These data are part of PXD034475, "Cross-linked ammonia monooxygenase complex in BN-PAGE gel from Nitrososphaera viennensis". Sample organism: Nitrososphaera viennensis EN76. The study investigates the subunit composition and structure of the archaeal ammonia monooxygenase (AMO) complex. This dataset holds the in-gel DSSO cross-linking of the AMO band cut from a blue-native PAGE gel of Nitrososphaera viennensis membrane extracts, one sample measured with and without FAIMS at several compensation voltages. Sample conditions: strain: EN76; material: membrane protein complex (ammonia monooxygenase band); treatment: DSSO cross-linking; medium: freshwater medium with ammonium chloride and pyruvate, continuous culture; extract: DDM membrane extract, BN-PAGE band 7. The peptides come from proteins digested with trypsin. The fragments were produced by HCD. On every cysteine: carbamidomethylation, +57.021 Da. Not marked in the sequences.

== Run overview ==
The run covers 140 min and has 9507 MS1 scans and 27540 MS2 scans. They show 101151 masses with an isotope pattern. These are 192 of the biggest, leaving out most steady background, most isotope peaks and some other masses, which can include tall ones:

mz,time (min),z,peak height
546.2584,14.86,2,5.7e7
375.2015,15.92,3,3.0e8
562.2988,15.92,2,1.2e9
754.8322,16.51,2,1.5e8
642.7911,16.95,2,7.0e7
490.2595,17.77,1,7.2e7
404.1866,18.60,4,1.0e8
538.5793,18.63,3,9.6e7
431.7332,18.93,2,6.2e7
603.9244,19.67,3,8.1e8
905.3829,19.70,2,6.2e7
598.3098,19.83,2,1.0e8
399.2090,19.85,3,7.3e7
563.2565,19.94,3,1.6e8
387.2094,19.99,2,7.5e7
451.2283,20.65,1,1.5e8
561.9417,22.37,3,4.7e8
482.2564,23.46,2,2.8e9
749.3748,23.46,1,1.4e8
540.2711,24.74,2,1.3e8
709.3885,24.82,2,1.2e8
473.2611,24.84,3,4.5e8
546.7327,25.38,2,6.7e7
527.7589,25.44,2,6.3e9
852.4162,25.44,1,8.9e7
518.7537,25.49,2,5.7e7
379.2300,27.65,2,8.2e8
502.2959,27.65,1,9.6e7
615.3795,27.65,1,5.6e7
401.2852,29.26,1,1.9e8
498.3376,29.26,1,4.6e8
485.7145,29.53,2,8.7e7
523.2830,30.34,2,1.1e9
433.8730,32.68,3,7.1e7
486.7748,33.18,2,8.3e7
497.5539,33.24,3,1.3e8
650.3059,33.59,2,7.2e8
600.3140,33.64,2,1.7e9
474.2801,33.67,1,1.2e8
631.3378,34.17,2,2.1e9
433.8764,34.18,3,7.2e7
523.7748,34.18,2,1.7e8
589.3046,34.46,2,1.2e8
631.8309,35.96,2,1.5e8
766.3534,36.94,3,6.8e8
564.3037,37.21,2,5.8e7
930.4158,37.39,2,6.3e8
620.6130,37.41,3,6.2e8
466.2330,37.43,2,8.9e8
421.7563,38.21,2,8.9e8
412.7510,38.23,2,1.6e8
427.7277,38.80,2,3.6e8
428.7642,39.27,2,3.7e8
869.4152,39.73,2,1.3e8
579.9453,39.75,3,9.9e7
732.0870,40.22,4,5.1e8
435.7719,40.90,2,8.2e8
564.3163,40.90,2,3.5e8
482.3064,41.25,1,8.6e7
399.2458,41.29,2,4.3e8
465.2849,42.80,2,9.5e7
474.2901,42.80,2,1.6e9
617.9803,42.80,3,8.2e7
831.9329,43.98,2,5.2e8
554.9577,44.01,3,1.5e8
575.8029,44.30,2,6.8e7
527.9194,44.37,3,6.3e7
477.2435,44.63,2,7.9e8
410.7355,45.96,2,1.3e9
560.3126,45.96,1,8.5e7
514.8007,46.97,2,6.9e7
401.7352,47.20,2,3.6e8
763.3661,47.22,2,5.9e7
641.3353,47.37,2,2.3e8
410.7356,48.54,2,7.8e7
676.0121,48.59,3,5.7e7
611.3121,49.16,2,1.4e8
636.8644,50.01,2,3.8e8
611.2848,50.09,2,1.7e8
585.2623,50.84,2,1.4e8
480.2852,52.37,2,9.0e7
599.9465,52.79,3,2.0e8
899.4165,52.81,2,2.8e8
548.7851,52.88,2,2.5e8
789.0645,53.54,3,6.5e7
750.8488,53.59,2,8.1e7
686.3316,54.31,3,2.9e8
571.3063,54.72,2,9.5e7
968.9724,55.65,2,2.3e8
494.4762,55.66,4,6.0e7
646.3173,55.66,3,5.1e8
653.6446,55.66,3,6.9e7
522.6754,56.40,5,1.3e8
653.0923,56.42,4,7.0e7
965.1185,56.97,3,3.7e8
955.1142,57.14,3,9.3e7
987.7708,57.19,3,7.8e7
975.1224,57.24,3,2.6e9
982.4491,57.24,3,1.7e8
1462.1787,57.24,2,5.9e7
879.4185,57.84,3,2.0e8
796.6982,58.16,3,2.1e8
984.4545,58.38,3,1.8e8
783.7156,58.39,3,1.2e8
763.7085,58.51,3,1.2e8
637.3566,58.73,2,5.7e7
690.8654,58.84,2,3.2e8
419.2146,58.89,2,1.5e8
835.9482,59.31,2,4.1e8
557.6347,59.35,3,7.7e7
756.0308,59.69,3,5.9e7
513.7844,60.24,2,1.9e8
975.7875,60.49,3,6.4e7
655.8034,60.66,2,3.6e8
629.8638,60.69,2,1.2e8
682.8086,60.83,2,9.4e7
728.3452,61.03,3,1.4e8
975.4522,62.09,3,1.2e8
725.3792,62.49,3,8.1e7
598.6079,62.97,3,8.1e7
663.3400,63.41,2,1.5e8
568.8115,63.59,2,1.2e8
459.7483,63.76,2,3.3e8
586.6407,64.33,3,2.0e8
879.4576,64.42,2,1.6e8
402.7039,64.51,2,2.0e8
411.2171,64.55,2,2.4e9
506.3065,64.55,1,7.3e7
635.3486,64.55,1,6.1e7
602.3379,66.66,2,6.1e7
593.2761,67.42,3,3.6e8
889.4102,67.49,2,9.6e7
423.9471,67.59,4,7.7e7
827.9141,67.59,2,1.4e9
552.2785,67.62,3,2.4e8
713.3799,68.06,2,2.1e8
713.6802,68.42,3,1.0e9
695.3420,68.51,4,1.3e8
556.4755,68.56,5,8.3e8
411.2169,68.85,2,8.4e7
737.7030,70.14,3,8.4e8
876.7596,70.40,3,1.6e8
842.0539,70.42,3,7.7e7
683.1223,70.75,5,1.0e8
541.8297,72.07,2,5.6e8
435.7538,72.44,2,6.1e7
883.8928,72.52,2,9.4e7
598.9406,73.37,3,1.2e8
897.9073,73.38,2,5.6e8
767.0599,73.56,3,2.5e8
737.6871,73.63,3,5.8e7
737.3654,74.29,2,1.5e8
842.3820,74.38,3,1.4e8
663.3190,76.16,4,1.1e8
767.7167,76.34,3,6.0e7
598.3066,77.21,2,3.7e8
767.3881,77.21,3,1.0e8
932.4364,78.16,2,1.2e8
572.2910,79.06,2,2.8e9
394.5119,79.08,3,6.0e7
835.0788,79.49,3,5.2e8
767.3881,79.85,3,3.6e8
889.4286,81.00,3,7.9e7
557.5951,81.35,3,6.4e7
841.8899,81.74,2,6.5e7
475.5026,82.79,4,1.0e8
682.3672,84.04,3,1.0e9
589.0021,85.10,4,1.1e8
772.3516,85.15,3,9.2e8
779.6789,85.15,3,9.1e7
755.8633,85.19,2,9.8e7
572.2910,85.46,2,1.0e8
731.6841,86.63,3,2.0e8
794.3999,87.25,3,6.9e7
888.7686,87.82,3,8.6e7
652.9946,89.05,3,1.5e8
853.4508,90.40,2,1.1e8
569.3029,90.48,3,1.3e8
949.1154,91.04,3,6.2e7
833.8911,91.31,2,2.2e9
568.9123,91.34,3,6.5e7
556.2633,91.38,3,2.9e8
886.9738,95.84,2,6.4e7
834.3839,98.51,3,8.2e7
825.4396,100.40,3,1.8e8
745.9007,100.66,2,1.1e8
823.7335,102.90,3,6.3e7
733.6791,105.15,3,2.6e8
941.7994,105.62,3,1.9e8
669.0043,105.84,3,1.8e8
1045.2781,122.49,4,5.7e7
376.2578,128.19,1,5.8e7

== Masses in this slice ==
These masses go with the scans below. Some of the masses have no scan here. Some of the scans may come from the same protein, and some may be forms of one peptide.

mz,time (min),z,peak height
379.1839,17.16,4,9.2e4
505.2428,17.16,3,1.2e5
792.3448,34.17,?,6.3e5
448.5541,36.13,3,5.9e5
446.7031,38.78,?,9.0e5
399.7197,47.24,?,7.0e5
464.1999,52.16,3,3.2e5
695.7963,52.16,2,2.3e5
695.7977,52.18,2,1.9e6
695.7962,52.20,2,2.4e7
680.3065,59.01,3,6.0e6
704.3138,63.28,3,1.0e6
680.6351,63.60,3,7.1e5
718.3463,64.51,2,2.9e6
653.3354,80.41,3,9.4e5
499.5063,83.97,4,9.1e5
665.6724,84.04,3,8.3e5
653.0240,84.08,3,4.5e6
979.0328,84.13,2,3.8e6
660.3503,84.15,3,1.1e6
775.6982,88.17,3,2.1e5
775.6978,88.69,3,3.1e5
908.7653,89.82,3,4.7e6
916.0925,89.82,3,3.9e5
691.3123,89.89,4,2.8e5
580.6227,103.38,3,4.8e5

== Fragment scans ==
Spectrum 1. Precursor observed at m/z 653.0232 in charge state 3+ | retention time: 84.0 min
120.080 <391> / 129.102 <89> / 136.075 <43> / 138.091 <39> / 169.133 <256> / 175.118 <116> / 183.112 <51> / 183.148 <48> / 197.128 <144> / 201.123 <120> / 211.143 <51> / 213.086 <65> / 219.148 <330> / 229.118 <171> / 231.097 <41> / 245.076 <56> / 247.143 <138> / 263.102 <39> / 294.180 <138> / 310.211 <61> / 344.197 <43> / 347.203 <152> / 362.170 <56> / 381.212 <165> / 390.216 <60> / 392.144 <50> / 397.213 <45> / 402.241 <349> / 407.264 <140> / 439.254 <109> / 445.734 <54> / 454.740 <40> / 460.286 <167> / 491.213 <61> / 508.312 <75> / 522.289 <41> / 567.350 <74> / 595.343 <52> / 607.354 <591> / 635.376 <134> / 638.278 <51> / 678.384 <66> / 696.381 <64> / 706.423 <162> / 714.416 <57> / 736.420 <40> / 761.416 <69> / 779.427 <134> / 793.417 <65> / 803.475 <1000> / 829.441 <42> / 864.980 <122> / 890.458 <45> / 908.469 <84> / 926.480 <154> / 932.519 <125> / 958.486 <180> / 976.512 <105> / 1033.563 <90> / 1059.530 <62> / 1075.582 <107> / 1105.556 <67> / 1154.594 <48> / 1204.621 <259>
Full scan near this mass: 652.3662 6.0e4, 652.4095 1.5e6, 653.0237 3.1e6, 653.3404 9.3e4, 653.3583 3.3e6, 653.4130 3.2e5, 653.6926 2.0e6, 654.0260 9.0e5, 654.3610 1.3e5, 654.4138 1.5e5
Matches:
1. LDPPVITSTTEPVFITAR [confident]
Protein: Uncharacterized protein (NVIE_028080, A0A060HKP0)
Ions assigned: 120.08: imm. F, 169.13: int. PV-28, 175.12: y1, 197.13: int. PV, 201.12: a2, 213.09: int. DP, 219.15: int. VF-28, 229.12: b2, 231.10: int. TE, 247.14: int. VF, 294.18: int. PPV, 310.21: int. PVI, 344.20: int. PVF, 347.20: y3, 402.24: y7^2, 407.26: int. PPVI, 460.29: y4, 508.31: int. PPVIT, 522.29: b5, 595.34: int. PPVITS, 607.35: y5, 635.38: b6, 706.42: y6, 736.42: b7, 803.48: y7, 864.98: y16^2, 932.52: y8, 1033.56: y9, 1154.59: b11, 1204.62: y11-17

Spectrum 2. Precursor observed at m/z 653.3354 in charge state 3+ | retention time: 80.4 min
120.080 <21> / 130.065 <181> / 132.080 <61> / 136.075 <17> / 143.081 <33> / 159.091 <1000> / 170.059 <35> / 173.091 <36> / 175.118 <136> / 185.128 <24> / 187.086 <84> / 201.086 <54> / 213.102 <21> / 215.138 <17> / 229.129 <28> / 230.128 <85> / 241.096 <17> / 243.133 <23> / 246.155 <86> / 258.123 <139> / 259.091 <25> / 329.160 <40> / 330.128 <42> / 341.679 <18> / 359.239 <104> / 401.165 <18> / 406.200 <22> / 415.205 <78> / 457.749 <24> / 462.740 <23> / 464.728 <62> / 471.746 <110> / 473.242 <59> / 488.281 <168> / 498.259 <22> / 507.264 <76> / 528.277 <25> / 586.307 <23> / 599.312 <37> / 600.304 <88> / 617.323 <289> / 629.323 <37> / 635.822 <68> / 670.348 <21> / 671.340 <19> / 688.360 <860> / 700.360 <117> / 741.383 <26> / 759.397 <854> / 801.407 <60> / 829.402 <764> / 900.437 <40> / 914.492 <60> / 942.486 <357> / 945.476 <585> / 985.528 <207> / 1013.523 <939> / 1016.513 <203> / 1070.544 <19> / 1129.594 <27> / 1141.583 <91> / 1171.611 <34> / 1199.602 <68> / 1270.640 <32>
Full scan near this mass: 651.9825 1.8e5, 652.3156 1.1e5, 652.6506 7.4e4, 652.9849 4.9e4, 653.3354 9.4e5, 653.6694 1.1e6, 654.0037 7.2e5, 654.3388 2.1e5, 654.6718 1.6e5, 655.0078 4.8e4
Matches:
1. LREETAELAWAAEEIAR [confident]
Protein: histidine kinase (NVIE_001570, A0A060HME2)
Ions assigned: 143.08: int. AA, 159.09: imm. W, 173.09: int. TA, 175.12: y1, 185.13: int. LA, 201.09: int. AE, 215.14: int. EL-28, 229.13: y2-17, 230.13: int. AW-28, 243.13: int. EL, 246.16: y2, 258.12: int. AW, 259.09: int. EE, 329.16: int. AWA, 330.13: int. AEE, 341.68: b6-18^2, 359.24: y3, 401.17: int. AAEE, 406.20: b7-18^2, 415.21: b7^2, 462.74: b8-18^2, 464.73: y8-17^2, 471.75: b8^2, 473.24: y8^2, 488.28: y4, 498.26: b9-18^2, 507.26: b9^2, 528.28: b4, 599.31: y5-18, 600.30: b10^2, 617.32: y5, 629.32: b5, 635.82: b11^2, 670.35: y6-18, 671.34: b12^2, 688.36: y6, 700.36: b6, 741.38: y7-18, 759.40: y7, 801.41: a7, 829.40: b7, 914.49: a8, 942.49: b8, 945.48: y8, 985.53: a9, 1013.52: b9, 1016.51: y9, 1129.59: y10, 1171.61: a10, 1199.60: b10, 1270.64: b11

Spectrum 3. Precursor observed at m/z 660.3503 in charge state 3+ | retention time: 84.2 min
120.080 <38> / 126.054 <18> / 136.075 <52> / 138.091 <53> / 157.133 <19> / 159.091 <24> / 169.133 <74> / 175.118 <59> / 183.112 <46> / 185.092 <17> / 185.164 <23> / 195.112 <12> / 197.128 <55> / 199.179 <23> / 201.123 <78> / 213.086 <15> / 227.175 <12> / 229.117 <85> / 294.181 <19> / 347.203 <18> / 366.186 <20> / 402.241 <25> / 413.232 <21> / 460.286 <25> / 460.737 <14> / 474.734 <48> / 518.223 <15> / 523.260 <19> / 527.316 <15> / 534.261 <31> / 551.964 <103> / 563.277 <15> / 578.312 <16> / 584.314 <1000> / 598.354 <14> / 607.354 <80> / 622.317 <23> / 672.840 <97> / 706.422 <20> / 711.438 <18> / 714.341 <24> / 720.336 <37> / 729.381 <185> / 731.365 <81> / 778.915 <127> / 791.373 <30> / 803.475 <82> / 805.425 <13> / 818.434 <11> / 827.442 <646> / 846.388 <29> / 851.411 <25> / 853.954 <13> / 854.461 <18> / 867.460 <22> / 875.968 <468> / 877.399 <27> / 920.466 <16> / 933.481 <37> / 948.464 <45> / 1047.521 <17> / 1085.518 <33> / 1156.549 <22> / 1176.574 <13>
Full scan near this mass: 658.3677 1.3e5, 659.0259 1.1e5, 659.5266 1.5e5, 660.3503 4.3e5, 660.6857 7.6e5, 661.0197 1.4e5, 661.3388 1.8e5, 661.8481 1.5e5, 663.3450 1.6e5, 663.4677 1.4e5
Relative to scan 1, this peptide measures about 21.98 Da heavier. Shared peaks include that scan's b2, y1, y3, y4, y5, y6, y7 and y7^2. Moved by the same mass, divided by the ion's charge: that scan's b11 to 1176.57, y16^2 to 875.97.
Matches:
1. LDPPVITSTTEPVFITAR and a sodium ion in place of a proton (+21.982 Da), position not fixed by the fragments [probable]
Protein: Uncharacterized protein (NVIE_028080, A0A060HKP0)
Ions assigned: 120.08: imm. F, 169.13: int. PV-28, 175.12: y1, 185.09: int. DP-28, 195.11: int. PP, 197.13: int. PV, 201.12: a2, 213.09: int. DP, 229.12: b2, 294.18: int. PPV, 347.20: y3, 402.24: y7^2, 460.29: y4, 551.96: y15^3, 584.31: y16^3, 607.35: y5, 622.32: y11^2, 672.84: y12^2, 706.42: y6, 729.38: y13^2, 778.92: y14^2, 803.48: y7, 818.43: y15-18^2, 827.44: y15^2, 867.46: y16-17^2, 875.97: y16^2, 933.48: y17^2, 1176.57: b11

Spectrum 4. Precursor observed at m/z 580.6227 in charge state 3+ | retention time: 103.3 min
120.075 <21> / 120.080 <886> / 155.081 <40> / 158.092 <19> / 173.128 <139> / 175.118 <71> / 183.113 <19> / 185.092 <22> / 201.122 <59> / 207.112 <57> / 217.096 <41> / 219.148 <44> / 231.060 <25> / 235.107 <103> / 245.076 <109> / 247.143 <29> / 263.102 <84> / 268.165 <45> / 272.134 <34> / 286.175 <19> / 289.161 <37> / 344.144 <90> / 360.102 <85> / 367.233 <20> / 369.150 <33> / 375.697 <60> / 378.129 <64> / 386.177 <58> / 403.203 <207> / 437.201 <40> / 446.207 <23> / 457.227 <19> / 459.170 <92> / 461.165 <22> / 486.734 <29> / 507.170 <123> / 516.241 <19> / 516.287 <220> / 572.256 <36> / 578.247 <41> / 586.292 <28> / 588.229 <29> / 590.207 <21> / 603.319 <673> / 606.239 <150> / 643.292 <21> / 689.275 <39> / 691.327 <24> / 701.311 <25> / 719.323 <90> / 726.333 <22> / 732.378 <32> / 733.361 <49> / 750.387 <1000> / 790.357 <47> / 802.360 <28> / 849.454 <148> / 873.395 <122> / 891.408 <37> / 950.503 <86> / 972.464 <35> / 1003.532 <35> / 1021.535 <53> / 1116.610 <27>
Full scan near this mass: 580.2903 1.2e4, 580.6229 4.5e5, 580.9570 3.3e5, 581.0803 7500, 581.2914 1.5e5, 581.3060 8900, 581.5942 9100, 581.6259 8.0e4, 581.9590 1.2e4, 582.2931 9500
Matches:
1. FDDEVLATVFSINNR [confident]
Protein: histidine kinase (NVIE_001570, A0A060HME2)
Ions assigned: 120.08: imm. F, 158.09: y1-17, 173.13: int. TV-28, 175.12: y1, 183.11: int. TV-18, 201.12: int. TV, 219.15: int. VF-28, 231.06: int. DD, 235.11: a2, 245.08: int. DE, 247.14: int. VF, 263.10: b2, 268.17: int. LAT-18, 272.13: y2-17, 286.18: int. LAT, 289.16: y2, 344.14: int. DEV, 360.10: int. DDE, 375.70: y6^2, 378.13: b3, 386.18: y3-17, 403.20: y3, 457.23: int. DEVL, 459.17: int. DDEV, 507.17: b4, 516.29: y4, 578.25: a5, 586.29: y5-17, 588.23: b5-18, 603.32: y5, 606.24: b5, 691.33: a6, 701.31: b6-18, 719.32: b6, 732.38: y6-18, 733.36: y6-17, 750.39: y6, 790.36: b7, 849.45: y7, 873.40: b8-18, 891.41: b8, 950.50: y8, 972.46: b9-18, 1003.53: y9-18, 1021.54: y9, 1116.61: y10-18

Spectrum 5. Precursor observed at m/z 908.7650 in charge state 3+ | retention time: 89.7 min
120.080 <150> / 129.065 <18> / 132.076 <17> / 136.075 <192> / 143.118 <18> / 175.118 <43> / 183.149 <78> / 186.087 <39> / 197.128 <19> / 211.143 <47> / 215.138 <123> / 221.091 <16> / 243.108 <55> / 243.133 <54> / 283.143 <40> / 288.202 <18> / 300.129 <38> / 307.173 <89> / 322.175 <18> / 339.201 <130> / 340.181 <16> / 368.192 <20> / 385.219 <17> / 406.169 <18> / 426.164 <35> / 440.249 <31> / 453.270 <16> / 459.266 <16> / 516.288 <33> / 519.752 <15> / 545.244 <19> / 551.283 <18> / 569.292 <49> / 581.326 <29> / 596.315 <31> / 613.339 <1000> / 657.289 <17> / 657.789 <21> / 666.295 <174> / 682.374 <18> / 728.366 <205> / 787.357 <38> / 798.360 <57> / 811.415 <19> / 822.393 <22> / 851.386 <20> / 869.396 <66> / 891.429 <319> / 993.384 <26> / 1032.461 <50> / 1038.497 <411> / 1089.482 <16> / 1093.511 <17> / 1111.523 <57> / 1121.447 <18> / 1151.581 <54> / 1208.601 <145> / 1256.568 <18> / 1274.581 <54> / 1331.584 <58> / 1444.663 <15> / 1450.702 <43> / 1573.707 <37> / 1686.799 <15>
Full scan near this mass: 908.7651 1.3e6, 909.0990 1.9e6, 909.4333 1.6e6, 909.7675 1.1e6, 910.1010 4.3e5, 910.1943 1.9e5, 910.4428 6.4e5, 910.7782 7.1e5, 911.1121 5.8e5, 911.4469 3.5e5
Matches:
1. EIPIQTEGGDAYGGQGLFYDPGGNLR [confident]
Protein: Uncharacterized protein (NVIE_028080, A0A060HKP0)
Ions assigned: 120.08: imm. F, 136.08: imm. Y, 175.12: y1, 183.15: int. IP-28, 186.09: int. GQ, 211.14: int. IP, 215.14: a2, 221.09: int. YG, 243.11: int. GGQ, 243.13: b2, 288.20: y2, 300.13: int. GGQG, 307.17: y6^2, 322.18: b3-18, 339.20: int. PIQ, 340.18: b3, 385.22: y3-17, 406.17: int. YGGQ, 426.16: int. FYD, 440.25: int. PIQT, 453.27: b4, 459.27: y4, 516.29: y5, 519.75: y9^2, 569.29: int. PIQTE, 581.33: b5, 596.32: y6-17, 613.34: y6, 682.37: b6, 728.37: y7, 811.42: b7, 891.43: y8, 1038.50: y9, 1093.51: b11-18, 1111.52: b11, 1151.58: y10, 1208.60: y11, 1256.57: b12-18, 1274.58: b12, 1450.70: y14, 1573.71: b16, 1686.80: b17

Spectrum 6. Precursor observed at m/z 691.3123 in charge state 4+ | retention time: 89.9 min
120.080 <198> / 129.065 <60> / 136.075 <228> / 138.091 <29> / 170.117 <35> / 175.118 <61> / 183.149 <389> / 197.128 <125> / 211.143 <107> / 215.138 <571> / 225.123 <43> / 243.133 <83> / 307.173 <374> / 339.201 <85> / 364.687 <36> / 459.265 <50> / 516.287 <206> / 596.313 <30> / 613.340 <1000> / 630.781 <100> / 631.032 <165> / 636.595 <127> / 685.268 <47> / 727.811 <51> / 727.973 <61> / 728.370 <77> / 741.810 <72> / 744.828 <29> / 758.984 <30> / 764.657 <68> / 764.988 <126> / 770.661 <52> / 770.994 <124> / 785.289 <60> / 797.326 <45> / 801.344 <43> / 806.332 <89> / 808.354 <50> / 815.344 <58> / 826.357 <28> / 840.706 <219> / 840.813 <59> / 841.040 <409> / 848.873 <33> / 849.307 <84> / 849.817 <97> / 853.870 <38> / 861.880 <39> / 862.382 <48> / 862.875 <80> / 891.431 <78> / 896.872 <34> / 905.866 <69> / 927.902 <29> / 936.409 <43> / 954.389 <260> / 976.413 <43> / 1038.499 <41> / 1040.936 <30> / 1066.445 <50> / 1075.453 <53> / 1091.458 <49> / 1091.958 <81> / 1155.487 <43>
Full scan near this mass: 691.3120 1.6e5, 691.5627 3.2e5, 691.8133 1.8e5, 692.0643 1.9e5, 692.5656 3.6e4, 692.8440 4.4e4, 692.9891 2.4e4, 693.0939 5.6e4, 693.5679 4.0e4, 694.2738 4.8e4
Matches: unidentified

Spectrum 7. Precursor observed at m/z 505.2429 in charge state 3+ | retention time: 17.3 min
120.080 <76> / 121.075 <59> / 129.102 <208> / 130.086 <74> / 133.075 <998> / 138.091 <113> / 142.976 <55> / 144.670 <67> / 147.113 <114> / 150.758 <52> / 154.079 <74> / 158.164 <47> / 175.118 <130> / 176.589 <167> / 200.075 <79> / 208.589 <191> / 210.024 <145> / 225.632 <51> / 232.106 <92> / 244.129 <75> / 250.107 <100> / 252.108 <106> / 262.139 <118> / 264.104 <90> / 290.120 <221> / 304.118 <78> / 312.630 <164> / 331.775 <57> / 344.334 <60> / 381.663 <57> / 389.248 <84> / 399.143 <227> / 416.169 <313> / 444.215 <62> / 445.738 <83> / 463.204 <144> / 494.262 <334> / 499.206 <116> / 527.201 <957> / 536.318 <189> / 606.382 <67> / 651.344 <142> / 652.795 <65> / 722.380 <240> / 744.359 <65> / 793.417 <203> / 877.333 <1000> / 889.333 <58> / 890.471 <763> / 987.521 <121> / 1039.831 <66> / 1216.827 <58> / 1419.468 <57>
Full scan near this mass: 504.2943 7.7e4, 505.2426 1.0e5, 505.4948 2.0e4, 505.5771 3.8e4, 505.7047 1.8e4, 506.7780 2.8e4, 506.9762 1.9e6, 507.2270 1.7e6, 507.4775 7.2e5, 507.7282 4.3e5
Matches:
1. HGGM(ox)QPPAADFGGKK [confident]
Protein: Uncharacterized protein (NVIE_028080, A0A060HKP0)
Ions assigned: 120.08: imm. F, 129.10: y1-18, 130.09: y1-17, 147.11: y1, 200.08: b4^2, 252.11: b3, 264.10: b5^2, 304.12: b6-17^2, 312.63: b6^2, 389.25: y4, 399.14: b4, 445.74: y9^2, 463.20: b5-64, 494.26: y10^2, 499.21: a5, 527.20: b5, 536.32: y5, 651.34: y6, 722.38: y7, 793.42: y8, 890.47: y9, 987.52: y10

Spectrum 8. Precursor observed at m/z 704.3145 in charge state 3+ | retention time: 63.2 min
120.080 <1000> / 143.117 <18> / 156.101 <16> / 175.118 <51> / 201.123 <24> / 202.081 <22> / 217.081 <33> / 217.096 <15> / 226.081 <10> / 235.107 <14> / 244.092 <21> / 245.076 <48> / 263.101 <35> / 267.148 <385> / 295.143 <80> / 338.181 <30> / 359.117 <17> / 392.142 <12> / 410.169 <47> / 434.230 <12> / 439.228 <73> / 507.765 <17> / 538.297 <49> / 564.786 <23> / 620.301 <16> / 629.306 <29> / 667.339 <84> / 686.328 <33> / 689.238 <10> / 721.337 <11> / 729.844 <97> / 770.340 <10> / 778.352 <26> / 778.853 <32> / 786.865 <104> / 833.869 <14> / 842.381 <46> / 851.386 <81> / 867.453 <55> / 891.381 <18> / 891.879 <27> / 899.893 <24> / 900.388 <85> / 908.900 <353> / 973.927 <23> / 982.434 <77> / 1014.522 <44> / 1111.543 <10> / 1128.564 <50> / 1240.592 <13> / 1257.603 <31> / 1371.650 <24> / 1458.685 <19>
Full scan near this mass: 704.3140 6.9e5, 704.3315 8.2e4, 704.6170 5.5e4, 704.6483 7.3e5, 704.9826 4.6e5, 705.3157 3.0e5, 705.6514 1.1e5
Matches: no peptide assigned

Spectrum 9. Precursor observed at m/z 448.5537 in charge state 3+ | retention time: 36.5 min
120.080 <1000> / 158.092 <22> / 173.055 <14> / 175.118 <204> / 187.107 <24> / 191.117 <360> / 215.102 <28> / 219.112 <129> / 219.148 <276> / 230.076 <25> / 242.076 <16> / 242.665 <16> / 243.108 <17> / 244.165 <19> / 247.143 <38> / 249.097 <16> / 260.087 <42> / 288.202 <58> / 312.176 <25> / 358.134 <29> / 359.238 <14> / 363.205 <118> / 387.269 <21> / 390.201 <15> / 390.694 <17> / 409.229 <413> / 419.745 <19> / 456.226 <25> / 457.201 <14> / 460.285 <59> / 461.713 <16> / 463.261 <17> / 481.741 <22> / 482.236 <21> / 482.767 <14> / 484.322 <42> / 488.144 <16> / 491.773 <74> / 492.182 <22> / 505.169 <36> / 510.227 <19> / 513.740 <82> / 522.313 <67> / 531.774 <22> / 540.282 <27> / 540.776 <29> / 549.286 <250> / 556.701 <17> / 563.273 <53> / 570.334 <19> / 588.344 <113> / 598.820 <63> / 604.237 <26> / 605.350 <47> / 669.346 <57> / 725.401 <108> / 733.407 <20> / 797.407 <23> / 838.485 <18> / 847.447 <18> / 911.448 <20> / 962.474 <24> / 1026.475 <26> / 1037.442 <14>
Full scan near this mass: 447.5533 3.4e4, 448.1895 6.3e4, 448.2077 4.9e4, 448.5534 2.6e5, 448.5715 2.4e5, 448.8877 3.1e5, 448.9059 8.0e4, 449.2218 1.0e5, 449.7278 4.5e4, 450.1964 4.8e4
Matches:
1. AFVDNQM(ox)IPHR [confident]
Protein: histidine kinase (NVIE_001570, A0A060HME2)
Ions assigned: 120.08: imm. F, 158.09: y1-17, 175.12: y1, 187.11: int. VD-28, 191.12: a2, 215.10: int. VD, 219.11: b2, 219.15: int. FV-28, 230.08: int. DN, 243.11: int. NQ, 247.14: int. FV, 312.18: y2, 358.13: int. DNQ, 390.69: y6-17^2, 409.23: y3, 456.23: y7^2, 457.20: int. VDNQ, 481.74: y8-64^2, 505.17: int. DNQM(ox), 513.74: y8^2, 522.31: y4, 563.27: y9^2, 605.35: y5-64, 669.35: y5, 733.41: y6-64, 797.41: y6, 847.45: y7-64, 911.45: y7, 962.47: y8-64, 1026.48: y8

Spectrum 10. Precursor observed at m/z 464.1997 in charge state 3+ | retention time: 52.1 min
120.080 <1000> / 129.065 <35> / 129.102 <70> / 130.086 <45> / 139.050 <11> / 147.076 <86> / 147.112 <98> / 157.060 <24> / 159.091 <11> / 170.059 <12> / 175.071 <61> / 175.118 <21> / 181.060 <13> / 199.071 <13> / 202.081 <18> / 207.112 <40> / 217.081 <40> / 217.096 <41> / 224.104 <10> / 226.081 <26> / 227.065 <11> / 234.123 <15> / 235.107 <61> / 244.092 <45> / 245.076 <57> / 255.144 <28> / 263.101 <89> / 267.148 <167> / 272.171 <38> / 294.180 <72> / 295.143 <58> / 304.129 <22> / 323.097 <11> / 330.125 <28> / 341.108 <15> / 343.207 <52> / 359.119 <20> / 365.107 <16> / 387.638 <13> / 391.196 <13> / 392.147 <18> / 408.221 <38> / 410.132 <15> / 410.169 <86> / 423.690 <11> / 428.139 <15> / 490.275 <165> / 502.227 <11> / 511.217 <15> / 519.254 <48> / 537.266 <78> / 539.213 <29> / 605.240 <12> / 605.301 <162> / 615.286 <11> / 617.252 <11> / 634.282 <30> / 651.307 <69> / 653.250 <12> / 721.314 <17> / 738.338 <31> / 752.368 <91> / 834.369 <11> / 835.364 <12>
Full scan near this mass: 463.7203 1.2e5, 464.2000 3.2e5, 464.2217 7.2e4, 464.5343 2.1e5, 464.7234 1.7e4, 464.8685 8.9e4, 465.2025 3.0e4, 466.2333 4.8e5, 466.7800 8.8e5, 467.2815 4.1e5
Matches:
1. FFDENSNENFK [confident]
Protein: Uncharacterized protein (NVIE_028080, A0A060HKP0)
Ions assigned: 120.08: imm. F, 129.10: y1-18, 130.09: y1-17, 147.11: y1, 202.08: int. NS, 217.08: int. DE-28, 226.08: int. EN-18, 227.07: int. DE-18, 235.11: int. FD-28, 244.09: int. EN, 245.08: int. DE, 263.10: int. FD, 267.15: a2, 294.18: y2, 295.14: b2, 341.11: int. DEN-18, 359.12: int. DEN, 391.20: y3-17, 392.15: int. FDE, 408.22: y3, 410.17: b3, 511.22: a4, 519.25: y4-18, 537.27: y4, 539.21: b4, 634.28: y5-17, 651.31: y5, 653.25: b5, 721.31: y6-17, 738.34: y6, 834.37: y7-18

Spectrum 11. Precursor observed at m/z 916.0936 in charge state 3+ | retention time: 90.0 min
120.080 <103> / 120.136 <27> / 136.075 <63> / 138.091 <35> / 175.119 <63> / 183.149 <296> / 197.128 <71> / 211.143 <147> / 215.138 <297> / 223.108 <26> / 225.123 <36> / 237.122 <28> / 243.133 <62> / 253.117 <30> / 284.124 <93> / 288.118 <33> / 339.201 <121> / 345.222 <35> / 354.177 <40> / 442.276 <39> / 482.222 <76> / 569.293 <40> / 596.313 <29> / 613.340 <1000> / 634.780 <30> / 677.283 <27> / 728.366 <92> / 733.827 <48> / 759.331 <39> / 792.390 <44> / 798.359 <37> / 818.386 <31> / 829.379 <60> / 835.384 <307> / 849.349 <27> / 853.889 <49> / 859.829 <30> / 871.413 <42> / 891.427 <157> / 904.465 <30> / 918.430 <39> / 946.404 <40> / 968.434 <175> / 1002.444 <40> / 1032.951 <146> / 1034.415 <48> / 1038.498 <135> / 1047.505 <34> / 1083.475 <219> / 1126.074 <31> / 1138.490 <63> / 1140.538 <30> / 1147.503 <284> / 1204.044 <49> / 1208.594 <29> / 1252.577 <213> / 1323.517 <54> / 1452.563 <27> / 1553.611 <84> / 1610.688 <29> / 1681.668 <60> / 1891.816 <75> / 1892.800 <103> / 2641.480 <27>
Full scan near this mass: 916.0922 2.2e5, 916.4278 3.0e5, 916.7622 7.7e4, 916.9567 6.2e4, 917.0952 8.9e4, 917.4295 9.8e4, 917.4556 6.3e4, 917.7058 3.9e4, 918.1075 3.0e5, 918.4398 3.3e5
Matches: unassigned

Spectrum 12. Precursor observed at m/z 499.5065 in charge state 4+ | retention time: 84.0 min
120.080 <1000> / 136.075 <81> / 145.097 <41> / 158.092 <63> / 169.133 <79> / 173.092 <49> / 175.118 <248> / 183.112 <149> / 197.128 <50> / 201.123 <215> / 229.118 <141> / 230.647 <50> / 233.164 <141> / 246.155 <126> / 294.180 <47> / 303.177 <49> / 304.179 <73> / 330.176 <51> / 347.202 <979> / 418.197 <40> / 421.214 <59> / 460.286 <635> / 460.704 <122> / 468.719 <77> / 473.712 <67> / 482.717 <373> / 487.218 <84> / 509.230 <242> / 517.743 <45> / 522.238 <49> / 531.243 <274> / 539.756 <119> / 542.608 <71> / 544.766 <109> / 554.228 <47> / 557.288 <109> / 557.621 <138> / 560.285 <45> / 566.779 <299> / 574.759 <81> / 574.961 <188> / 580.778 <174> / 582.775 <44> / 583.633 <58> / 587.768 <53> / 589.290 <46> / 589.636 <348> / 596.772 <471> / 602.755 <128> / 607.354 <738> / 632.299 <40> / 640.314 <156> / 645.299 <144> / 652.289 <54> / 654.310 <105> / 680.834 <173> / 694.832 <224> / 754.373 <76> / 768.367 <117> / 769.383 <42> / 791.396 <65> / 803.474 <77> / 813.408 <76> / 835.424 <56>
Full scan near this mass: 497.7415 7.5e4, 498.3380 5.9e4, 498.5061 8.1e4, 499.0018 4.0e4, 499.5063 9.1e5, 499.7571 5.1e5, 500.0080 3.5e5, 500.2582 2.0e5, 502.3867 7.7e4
Against scan 1, the neutral mass is about 37.95 Da heavier. Shared peaks include scan 1's b2, y1, y3, y4, y5 and y7.
Matches:
1. LDPPVITSTTEPVFITAR + a calcium ion in place of two protons (+37.947 Da) (site open) [probable]
Protein: Uncharacterized protein (NVIE_028080, A0A060HKP0)
Ions assigned: 120.08: imm. F, 145.10: int. TA-28, 158.09: y1-17, 169.13: int. PV-28, 173.09: int. TA, 175.12: y1, 197.13: int. PV, 201.12: a2, 229.12: b2, 230.65: y4^2, 246.16: y2, 294.18: int. PPV, 304.18: y5^2, 330.18: y3-17, 347.20: y3, 460.29: y4, 607.35: y5, 803.47: y7, 835.42: y15^2

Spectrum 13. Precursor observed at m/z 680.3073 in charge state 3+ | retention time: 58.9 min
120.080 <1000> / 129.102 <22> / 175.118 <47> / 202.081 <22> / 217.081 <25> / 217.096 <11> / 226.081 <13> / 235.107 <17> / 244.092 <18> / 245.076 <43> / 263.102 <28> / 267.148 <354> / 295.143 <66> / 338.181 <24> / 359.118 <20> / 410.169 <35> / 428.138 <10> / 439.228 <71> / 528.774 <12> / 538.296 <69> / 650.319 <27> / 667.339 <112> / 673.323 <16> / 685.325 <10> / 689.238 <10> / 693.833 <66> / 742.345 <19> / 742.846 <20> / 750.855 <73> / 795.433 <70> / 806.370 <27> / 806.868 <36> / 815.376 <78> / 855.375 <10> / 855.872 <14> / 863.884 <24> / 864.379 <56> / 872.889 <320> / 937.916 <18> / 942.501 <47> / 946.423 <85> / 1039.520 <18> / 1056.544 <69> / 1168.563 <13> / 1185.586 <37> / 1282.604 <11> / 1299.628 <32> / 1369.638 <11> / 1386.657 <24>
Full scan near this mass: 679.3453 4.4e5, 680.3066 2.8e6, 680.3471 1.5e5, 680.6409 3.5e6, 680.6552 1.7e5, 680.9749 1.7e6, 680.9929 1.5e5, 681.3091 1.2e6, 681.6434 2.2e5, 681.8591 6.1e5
Compared with scan 10, this peptide measures about 648.32 Da heavier. Shared peaks include that scan's b2 and b3. Moved by the same mass: scan 10's y1 to 795.43 (y6 here), y2 to 942.50 (y7 here), y3 to 1056.54 (y8 here), y4 to 1185.59 (y9 here), y5 to 1299.63 (y10 here).
Matches:
1. FFDENSNENFKEVTYR [confident]
Protein: Uncharacterized protein (NVIE_028080, A0A060HKP0)
Ions assigned: 120.08: imm. F, 175.12: y1, 202.08: int. NS, 217.08: int. DE-28, 226.08: int. EN-18, 235.11: int. FD-28, 244.09: int. EN, 245.08: int. DE, 263.10: int. FD, 267.15: a2, 295.14: b2, 338.18: y2, 359.12: int. DEN, 410.17: b3, 439.23: y3, 528.77: y8^2, 538.30: y4, 650.32: y10^2, 667.34: y5, 685.33: y11-17^2, 693.83: y11^2, 742.35: y12-17^2, 742.85: y12-17^2 M+1, 750.86: y12^2, 795.43: y6, 806.37: y13-18^2, 806.87: y13-17^2, 815.38: y13^2, 863.88: y14-18^2, 864.38: y14-17^2, 872.89: y14^2, 937.92: y15-17^2, 942.50: y7, 946.42: y15^2, 1039.52: y8-17, 1056.54: y8, 1168.56: y9-17, 1185.59: y9, 1282.60: y10-17, 1299.63: y10, 1369.64: y11-17, 1386.66: y11

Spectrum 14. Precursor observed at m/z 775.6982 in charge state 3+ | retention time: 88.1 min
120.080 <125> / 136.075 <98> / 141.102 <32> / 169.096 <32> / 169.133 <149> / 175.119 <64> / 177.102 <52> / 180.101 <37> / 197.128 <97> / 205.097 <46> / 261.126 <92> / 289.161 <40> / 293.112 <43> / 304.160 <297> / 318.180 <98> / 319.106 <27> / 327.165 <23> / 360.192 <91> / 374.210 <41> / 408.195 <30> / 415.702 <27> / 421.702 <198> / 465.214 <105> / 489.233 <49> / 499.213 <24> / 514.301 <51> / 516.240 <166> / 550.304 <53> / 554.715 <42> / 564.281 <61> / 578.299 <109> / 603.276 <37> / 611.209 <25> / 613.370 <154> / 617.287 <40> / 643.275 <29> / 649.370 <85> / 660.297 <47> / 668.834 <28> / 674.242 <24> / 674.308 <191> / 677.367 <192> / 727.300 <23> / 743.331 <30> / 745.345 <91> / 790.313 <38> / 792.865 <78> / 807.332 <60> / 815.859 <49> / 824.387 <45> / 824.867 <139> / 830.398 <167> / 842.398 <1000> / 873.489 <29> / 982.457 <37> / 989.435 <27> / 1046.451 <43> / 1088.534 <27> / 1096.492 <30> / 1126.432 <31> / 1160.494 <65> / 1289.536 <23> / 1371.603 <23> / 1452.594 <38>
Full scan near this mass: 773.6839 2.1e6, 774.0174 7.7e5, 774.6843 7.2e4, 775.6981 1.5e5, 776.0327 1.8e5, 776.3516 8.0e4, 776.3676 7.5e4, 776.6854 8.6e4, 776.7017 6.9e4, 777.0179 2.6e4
Matches:
1. GFLM(ox)LVPVYENGM(ox)PAGTPDER [confident]
Protein: histidine kinase (NVIE_001570, A0A060HME2)
Ions assigned: 120.08: imm. F, 136.08: imm. Y, 141.10: int. PA-28, 169.10: int. PA, 169.13: int. VP-28, 175.12: y1, 177.10: a2, 197.13: int. VP, 205.10: b2, 261.13: int. LM(ox), 293.11: int. YE, 304.16: y2, 318.18: b3, 319.11: int. NGM(ox), 327.17: int. PAGT, 360.19: int. M(ox)LV, 374.21: int. LM(ox)L, 408.20: int. FLM(ox), 421.70: y8^2, 465.21: b4, 489.23: int. PVYE, 499.21: y4-17, 514.30: b5-64, 516.24: y4, 550.30: a5, 578.30: b5, 603.28: int. PVYEN, 613.37: b6-64, 617.29: y5, 649.37: a6, 660.30: int. PVYENG, 674.31: y6, 677.37: b6, 745.35: y7, 792.87: y15-64^2, 815.86: y15-18^2, 824.39: y8-18, 824.87: y15^2, 842.40: y8, 873.49: b8, 982.46: y10-64, 989.44: y9, 1046.45: y10, 1096.49: y11-64, 1160.49: y11, 1289.54: y12, 1452.59: y13

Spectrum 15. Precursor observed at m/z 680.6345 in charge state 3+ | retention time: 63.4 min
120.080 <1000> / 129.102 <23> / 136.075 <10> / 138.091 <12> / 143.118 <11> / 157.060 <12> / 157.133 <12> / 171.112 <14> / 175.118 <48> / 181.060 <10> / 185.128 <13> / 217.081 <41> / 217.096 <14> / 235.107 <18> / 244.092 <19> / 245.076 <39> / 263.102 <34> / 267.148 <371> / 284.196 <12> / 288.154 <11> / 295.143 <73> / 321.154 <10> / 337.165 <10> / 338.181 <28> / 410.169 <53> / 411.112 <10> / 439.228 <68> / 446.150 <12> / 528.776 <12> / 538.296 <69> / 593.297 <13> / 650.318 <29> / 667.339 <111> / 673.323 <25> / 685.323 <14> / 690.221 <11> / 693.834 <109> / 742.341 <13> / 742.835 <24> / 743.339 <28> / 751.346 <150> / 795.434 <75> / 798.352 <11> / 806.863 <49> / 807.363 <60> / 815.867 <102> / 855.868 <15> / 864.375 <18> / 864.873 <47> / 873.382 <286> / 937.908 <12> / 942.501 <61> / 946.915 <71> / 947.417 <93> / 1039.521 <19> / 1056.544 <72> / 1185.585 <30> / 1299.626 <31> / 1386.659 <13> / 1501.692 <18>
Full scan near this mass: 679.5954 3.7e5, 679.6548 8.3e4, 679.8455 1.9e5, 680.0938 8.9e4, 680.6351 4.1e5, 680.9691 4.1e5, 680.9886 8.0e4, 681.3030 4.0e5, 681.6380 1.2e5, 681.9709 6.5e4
Compared with scan 13, this peptide measures about 0.98 Da heavier. Recurring here: scan 13's y7, y8, y8^2, y9, y10, y10^2, y11 and y11^2. Moved by the same mass, divided by the ion's charge: that scan's y12^2 to 751.35, y13^2 to 815.87, y14^2 to 873.38, y15^2 to 946.92.
Matches:
1. FFDEN(deam)SNENFKEVTYR [confident]
Protein: Uncharacterized protein (NVIE_028080, A0A060HKP0)
Ions assigned: 120.08: imm. F, 136.08: imm. Y, 175.12: y1, 217.08: int. DE-28, 235.11: int. FD-28, 244.09: int. NE, 245.08: int. DE, 263.10: int. FD, 267.15: a2, 295.14: b2, 321.15: y2-17, 338.18: y2, 410.17: b3, 439.23: y3, 446.15: int. EN(deam)SN, 528.78: y8^2, 538.30: y4, 593.30: y9^2, 650.32: y10^2, 667.34: y5, 685.32: y11-17^2, 693.83: y11^2, 742.34: y12-18^2, 742.84: y12-17^2, 743.34: y12-17^2 M+1, 751.35: y12^2, 795.43: y6, 806.86: y13-18^2, 807.36: y13-18^2 M+1, 815.87: y13^2, 864.38: y14-18^2, 864.87: y14-17^2, 873.38: y14^2, 937.91: y15-18^2, 942.50: y7, 946.92: y15^2, 947.42: y15^2 M+1, 1039.52: y8-17, 1056.54: y8, 1185.59: y9, 1299.63: y10, 1386.66: y11, 1501.69: y12

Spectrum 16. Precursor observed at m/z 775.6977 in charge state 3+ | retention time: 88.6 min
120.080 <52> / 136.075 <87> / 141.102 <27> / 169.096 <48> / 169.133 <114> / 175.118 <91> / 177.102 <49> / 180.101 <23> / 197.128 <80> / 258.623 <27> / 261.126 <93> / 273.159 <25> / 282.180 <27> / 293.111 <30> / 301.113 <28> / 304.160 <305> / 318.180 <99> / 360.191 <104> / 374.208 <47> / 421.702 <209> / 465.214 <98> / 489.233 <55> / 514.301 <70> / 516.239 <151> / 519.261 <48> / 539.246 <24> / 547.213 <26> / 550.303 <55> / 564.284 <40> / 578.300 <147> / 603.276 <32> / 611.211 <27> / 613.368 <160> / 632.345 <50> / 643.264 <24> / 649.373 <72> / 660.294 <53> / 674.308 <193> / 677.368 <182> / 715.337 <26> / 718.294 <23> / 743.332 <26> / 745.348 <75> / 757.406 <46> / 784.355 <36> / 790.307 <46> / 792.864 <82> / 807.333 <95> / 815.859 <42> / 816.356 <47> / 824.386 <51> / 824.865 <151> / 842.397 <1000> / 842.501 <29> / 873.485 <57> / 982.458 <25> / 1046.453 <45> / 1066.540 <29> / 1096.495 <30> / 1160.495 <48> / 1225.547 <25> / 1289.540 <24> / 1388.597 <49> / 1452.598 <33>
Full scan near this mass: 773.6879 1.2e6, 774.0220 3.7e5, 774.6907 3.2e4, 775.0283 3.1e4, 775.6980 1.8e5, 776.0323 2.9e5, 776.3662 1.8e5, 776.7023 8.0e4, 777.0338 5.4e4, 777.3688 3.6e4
The same precursor as scan 14. Shared peaks include scan 14's y7, y8, y8^2, y10, y11, y12, y13 and y15^2.
Matches:
1. GFLM(ox)LVPVYENGM(ox)PAGTPDER [confident]
Protein: histidine kinase (NVIE_001570, A0A060HME2)
Ions assigned: 120.08: imm. F, 136.08: imm. Y, 141.10: int. PA-28, 169.10: int. PA, 169.13: int. VP-28, 175.12: y1, 177.10: a2, 197.13: int. VP, 258.62: y4^2, 261.13: int. LM(ox), 293.11: int. YE, 301.11: int. ENG, 304.16: y2, 318.18: b3, 360.19: int. M(ox)LV, 374.21: int. LM(ox)L, 421.70: y8^2, 465.21: b4, 489.23: int. PVYE, 514.30: b5-64, 516.24: y4, 539.25: int. PAGTPD, 550.30: a5, 578.30: b5, 603.28: int. PVYEN, 613.37: b6-64, 649.37: a6, 660.29: int. PVYENG, 674.31: y6, 677.37: b6, 718.29: y13-17^2, 745.35: y7, 792.86: y15-64^2, 815.86: y15-18^2, 816.36: y15-17^2, 824.39: y8-18, 824.87: y15^2, 842.40: y8, 873.49: b8, 982.46: y10-64, 1046.45: y10, 1096.50: y11-64, 1160.50: y11, 1225.55: y12-64, 1289.54: y12, 1388.60: y13-64, 1452.60: y13

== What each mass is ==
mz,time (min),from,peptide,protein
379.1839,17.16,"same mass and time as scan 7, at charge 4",HGGM(ox)QPPAADFGGKK,Uncharacterized protein (A0A060HKP0)
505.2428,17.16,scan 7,HGGM(ox)QPPAADFGGKK,Uncharacterized protein (A0A060HKP0)
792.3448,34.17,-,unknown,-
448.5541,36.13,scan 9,AFVDNQM(ox)IPHR,histidine kinase (A0A060HME2)
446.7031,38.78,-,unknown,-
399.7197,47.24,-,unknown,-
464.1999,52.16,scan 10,FFDENSNENFK,Uncharacterized protein (A0A060HKP0)
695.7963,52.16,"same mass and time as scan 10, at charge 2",FFDENSNENFK,Uncharacterized protein (A0A060HKP0)
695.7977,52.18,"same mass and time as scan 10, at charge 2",FFDENSNENFK,Uncharacterized protein (A0A060HKP0)
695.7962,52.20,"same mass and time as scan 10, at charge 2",FFDENSNENFK,Uncharacterized protein (A0A060HKP0)
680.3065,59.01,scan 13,FFDENSNENFKEVTYR,Uncharacterized protein (A0A060HKP0)
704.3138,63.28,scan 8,unknown,-
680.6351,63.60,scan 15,FFDEN(deam)SNENFKEVTYR,Uncharacterized protein (A0A060HKP0)
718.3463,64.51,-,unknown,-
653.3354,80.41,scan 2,LREETAELAWAAEEIAR,histidine kinase (A0A060HME2)
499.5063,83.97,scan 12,"LDPPVITSTTEPVFITAR plus a calcium ion in place of two protons (+37.947 Da), site not determined",Uncharacterized protein (A0A060HKP0)
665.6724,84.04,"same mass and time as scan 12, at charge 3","LDPPVITSTTEPVFITAR and a calcium ion in place of two protons (+37.947 Da), position not fixed by the fragments",Uncharacterized protein (A0A060HKP0)
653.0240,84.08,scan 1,LDPPVITSTTEPVFITAR,Uncharacterized protein (A0A060HKP0)
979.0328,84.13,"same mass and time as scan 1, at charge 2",LDPPVITSTTEPVFITAR,Uncharacterized protein (A0A060HKP0)
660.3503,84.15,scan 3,LDPPVITSTTEPVFITAR with a sodium ion in place of a proton (+21.982 Da); the site is not settled,Uncharacterized protein (A0A060HKP0)
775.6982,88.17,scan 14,GFLM(ox)LVPVYENGM(ox)PAGTPDER,histidine kinase (A0A060HME2)
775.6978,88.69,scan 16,GFLM(ox)LVPVYENGM(ox)PAGTPDER,histidine kinase (A0A060HME2)
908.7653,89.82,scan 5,EIPIQTEGGDAYGGQGLFYDPGGNLR,Uncharacterized protein (A0A060HKP0)
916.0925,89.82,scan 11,unknown,-
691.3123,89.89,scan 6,unknown,-
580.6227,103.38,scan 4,FDDEVLATVFSINNR,histidine kinase (A0A060HME2)

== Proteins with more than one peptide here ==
- Scans 1, 3, 5, 7, 10, 12, 13 and 15: 5 peptides of Uncharacterized protein (NVIE_028080, A0A060HKP0). These scans cover residues 30-44, 51-84 and 93-118 of its 463 residues.
- Scans 2, 4, 9, 14 and 16: 4 peptides of histidine kinase (NVIE_001570, A0A060HME2). These scans cover residues 39-53, 81-91, 194-214 and 332-348 of its 635 residues.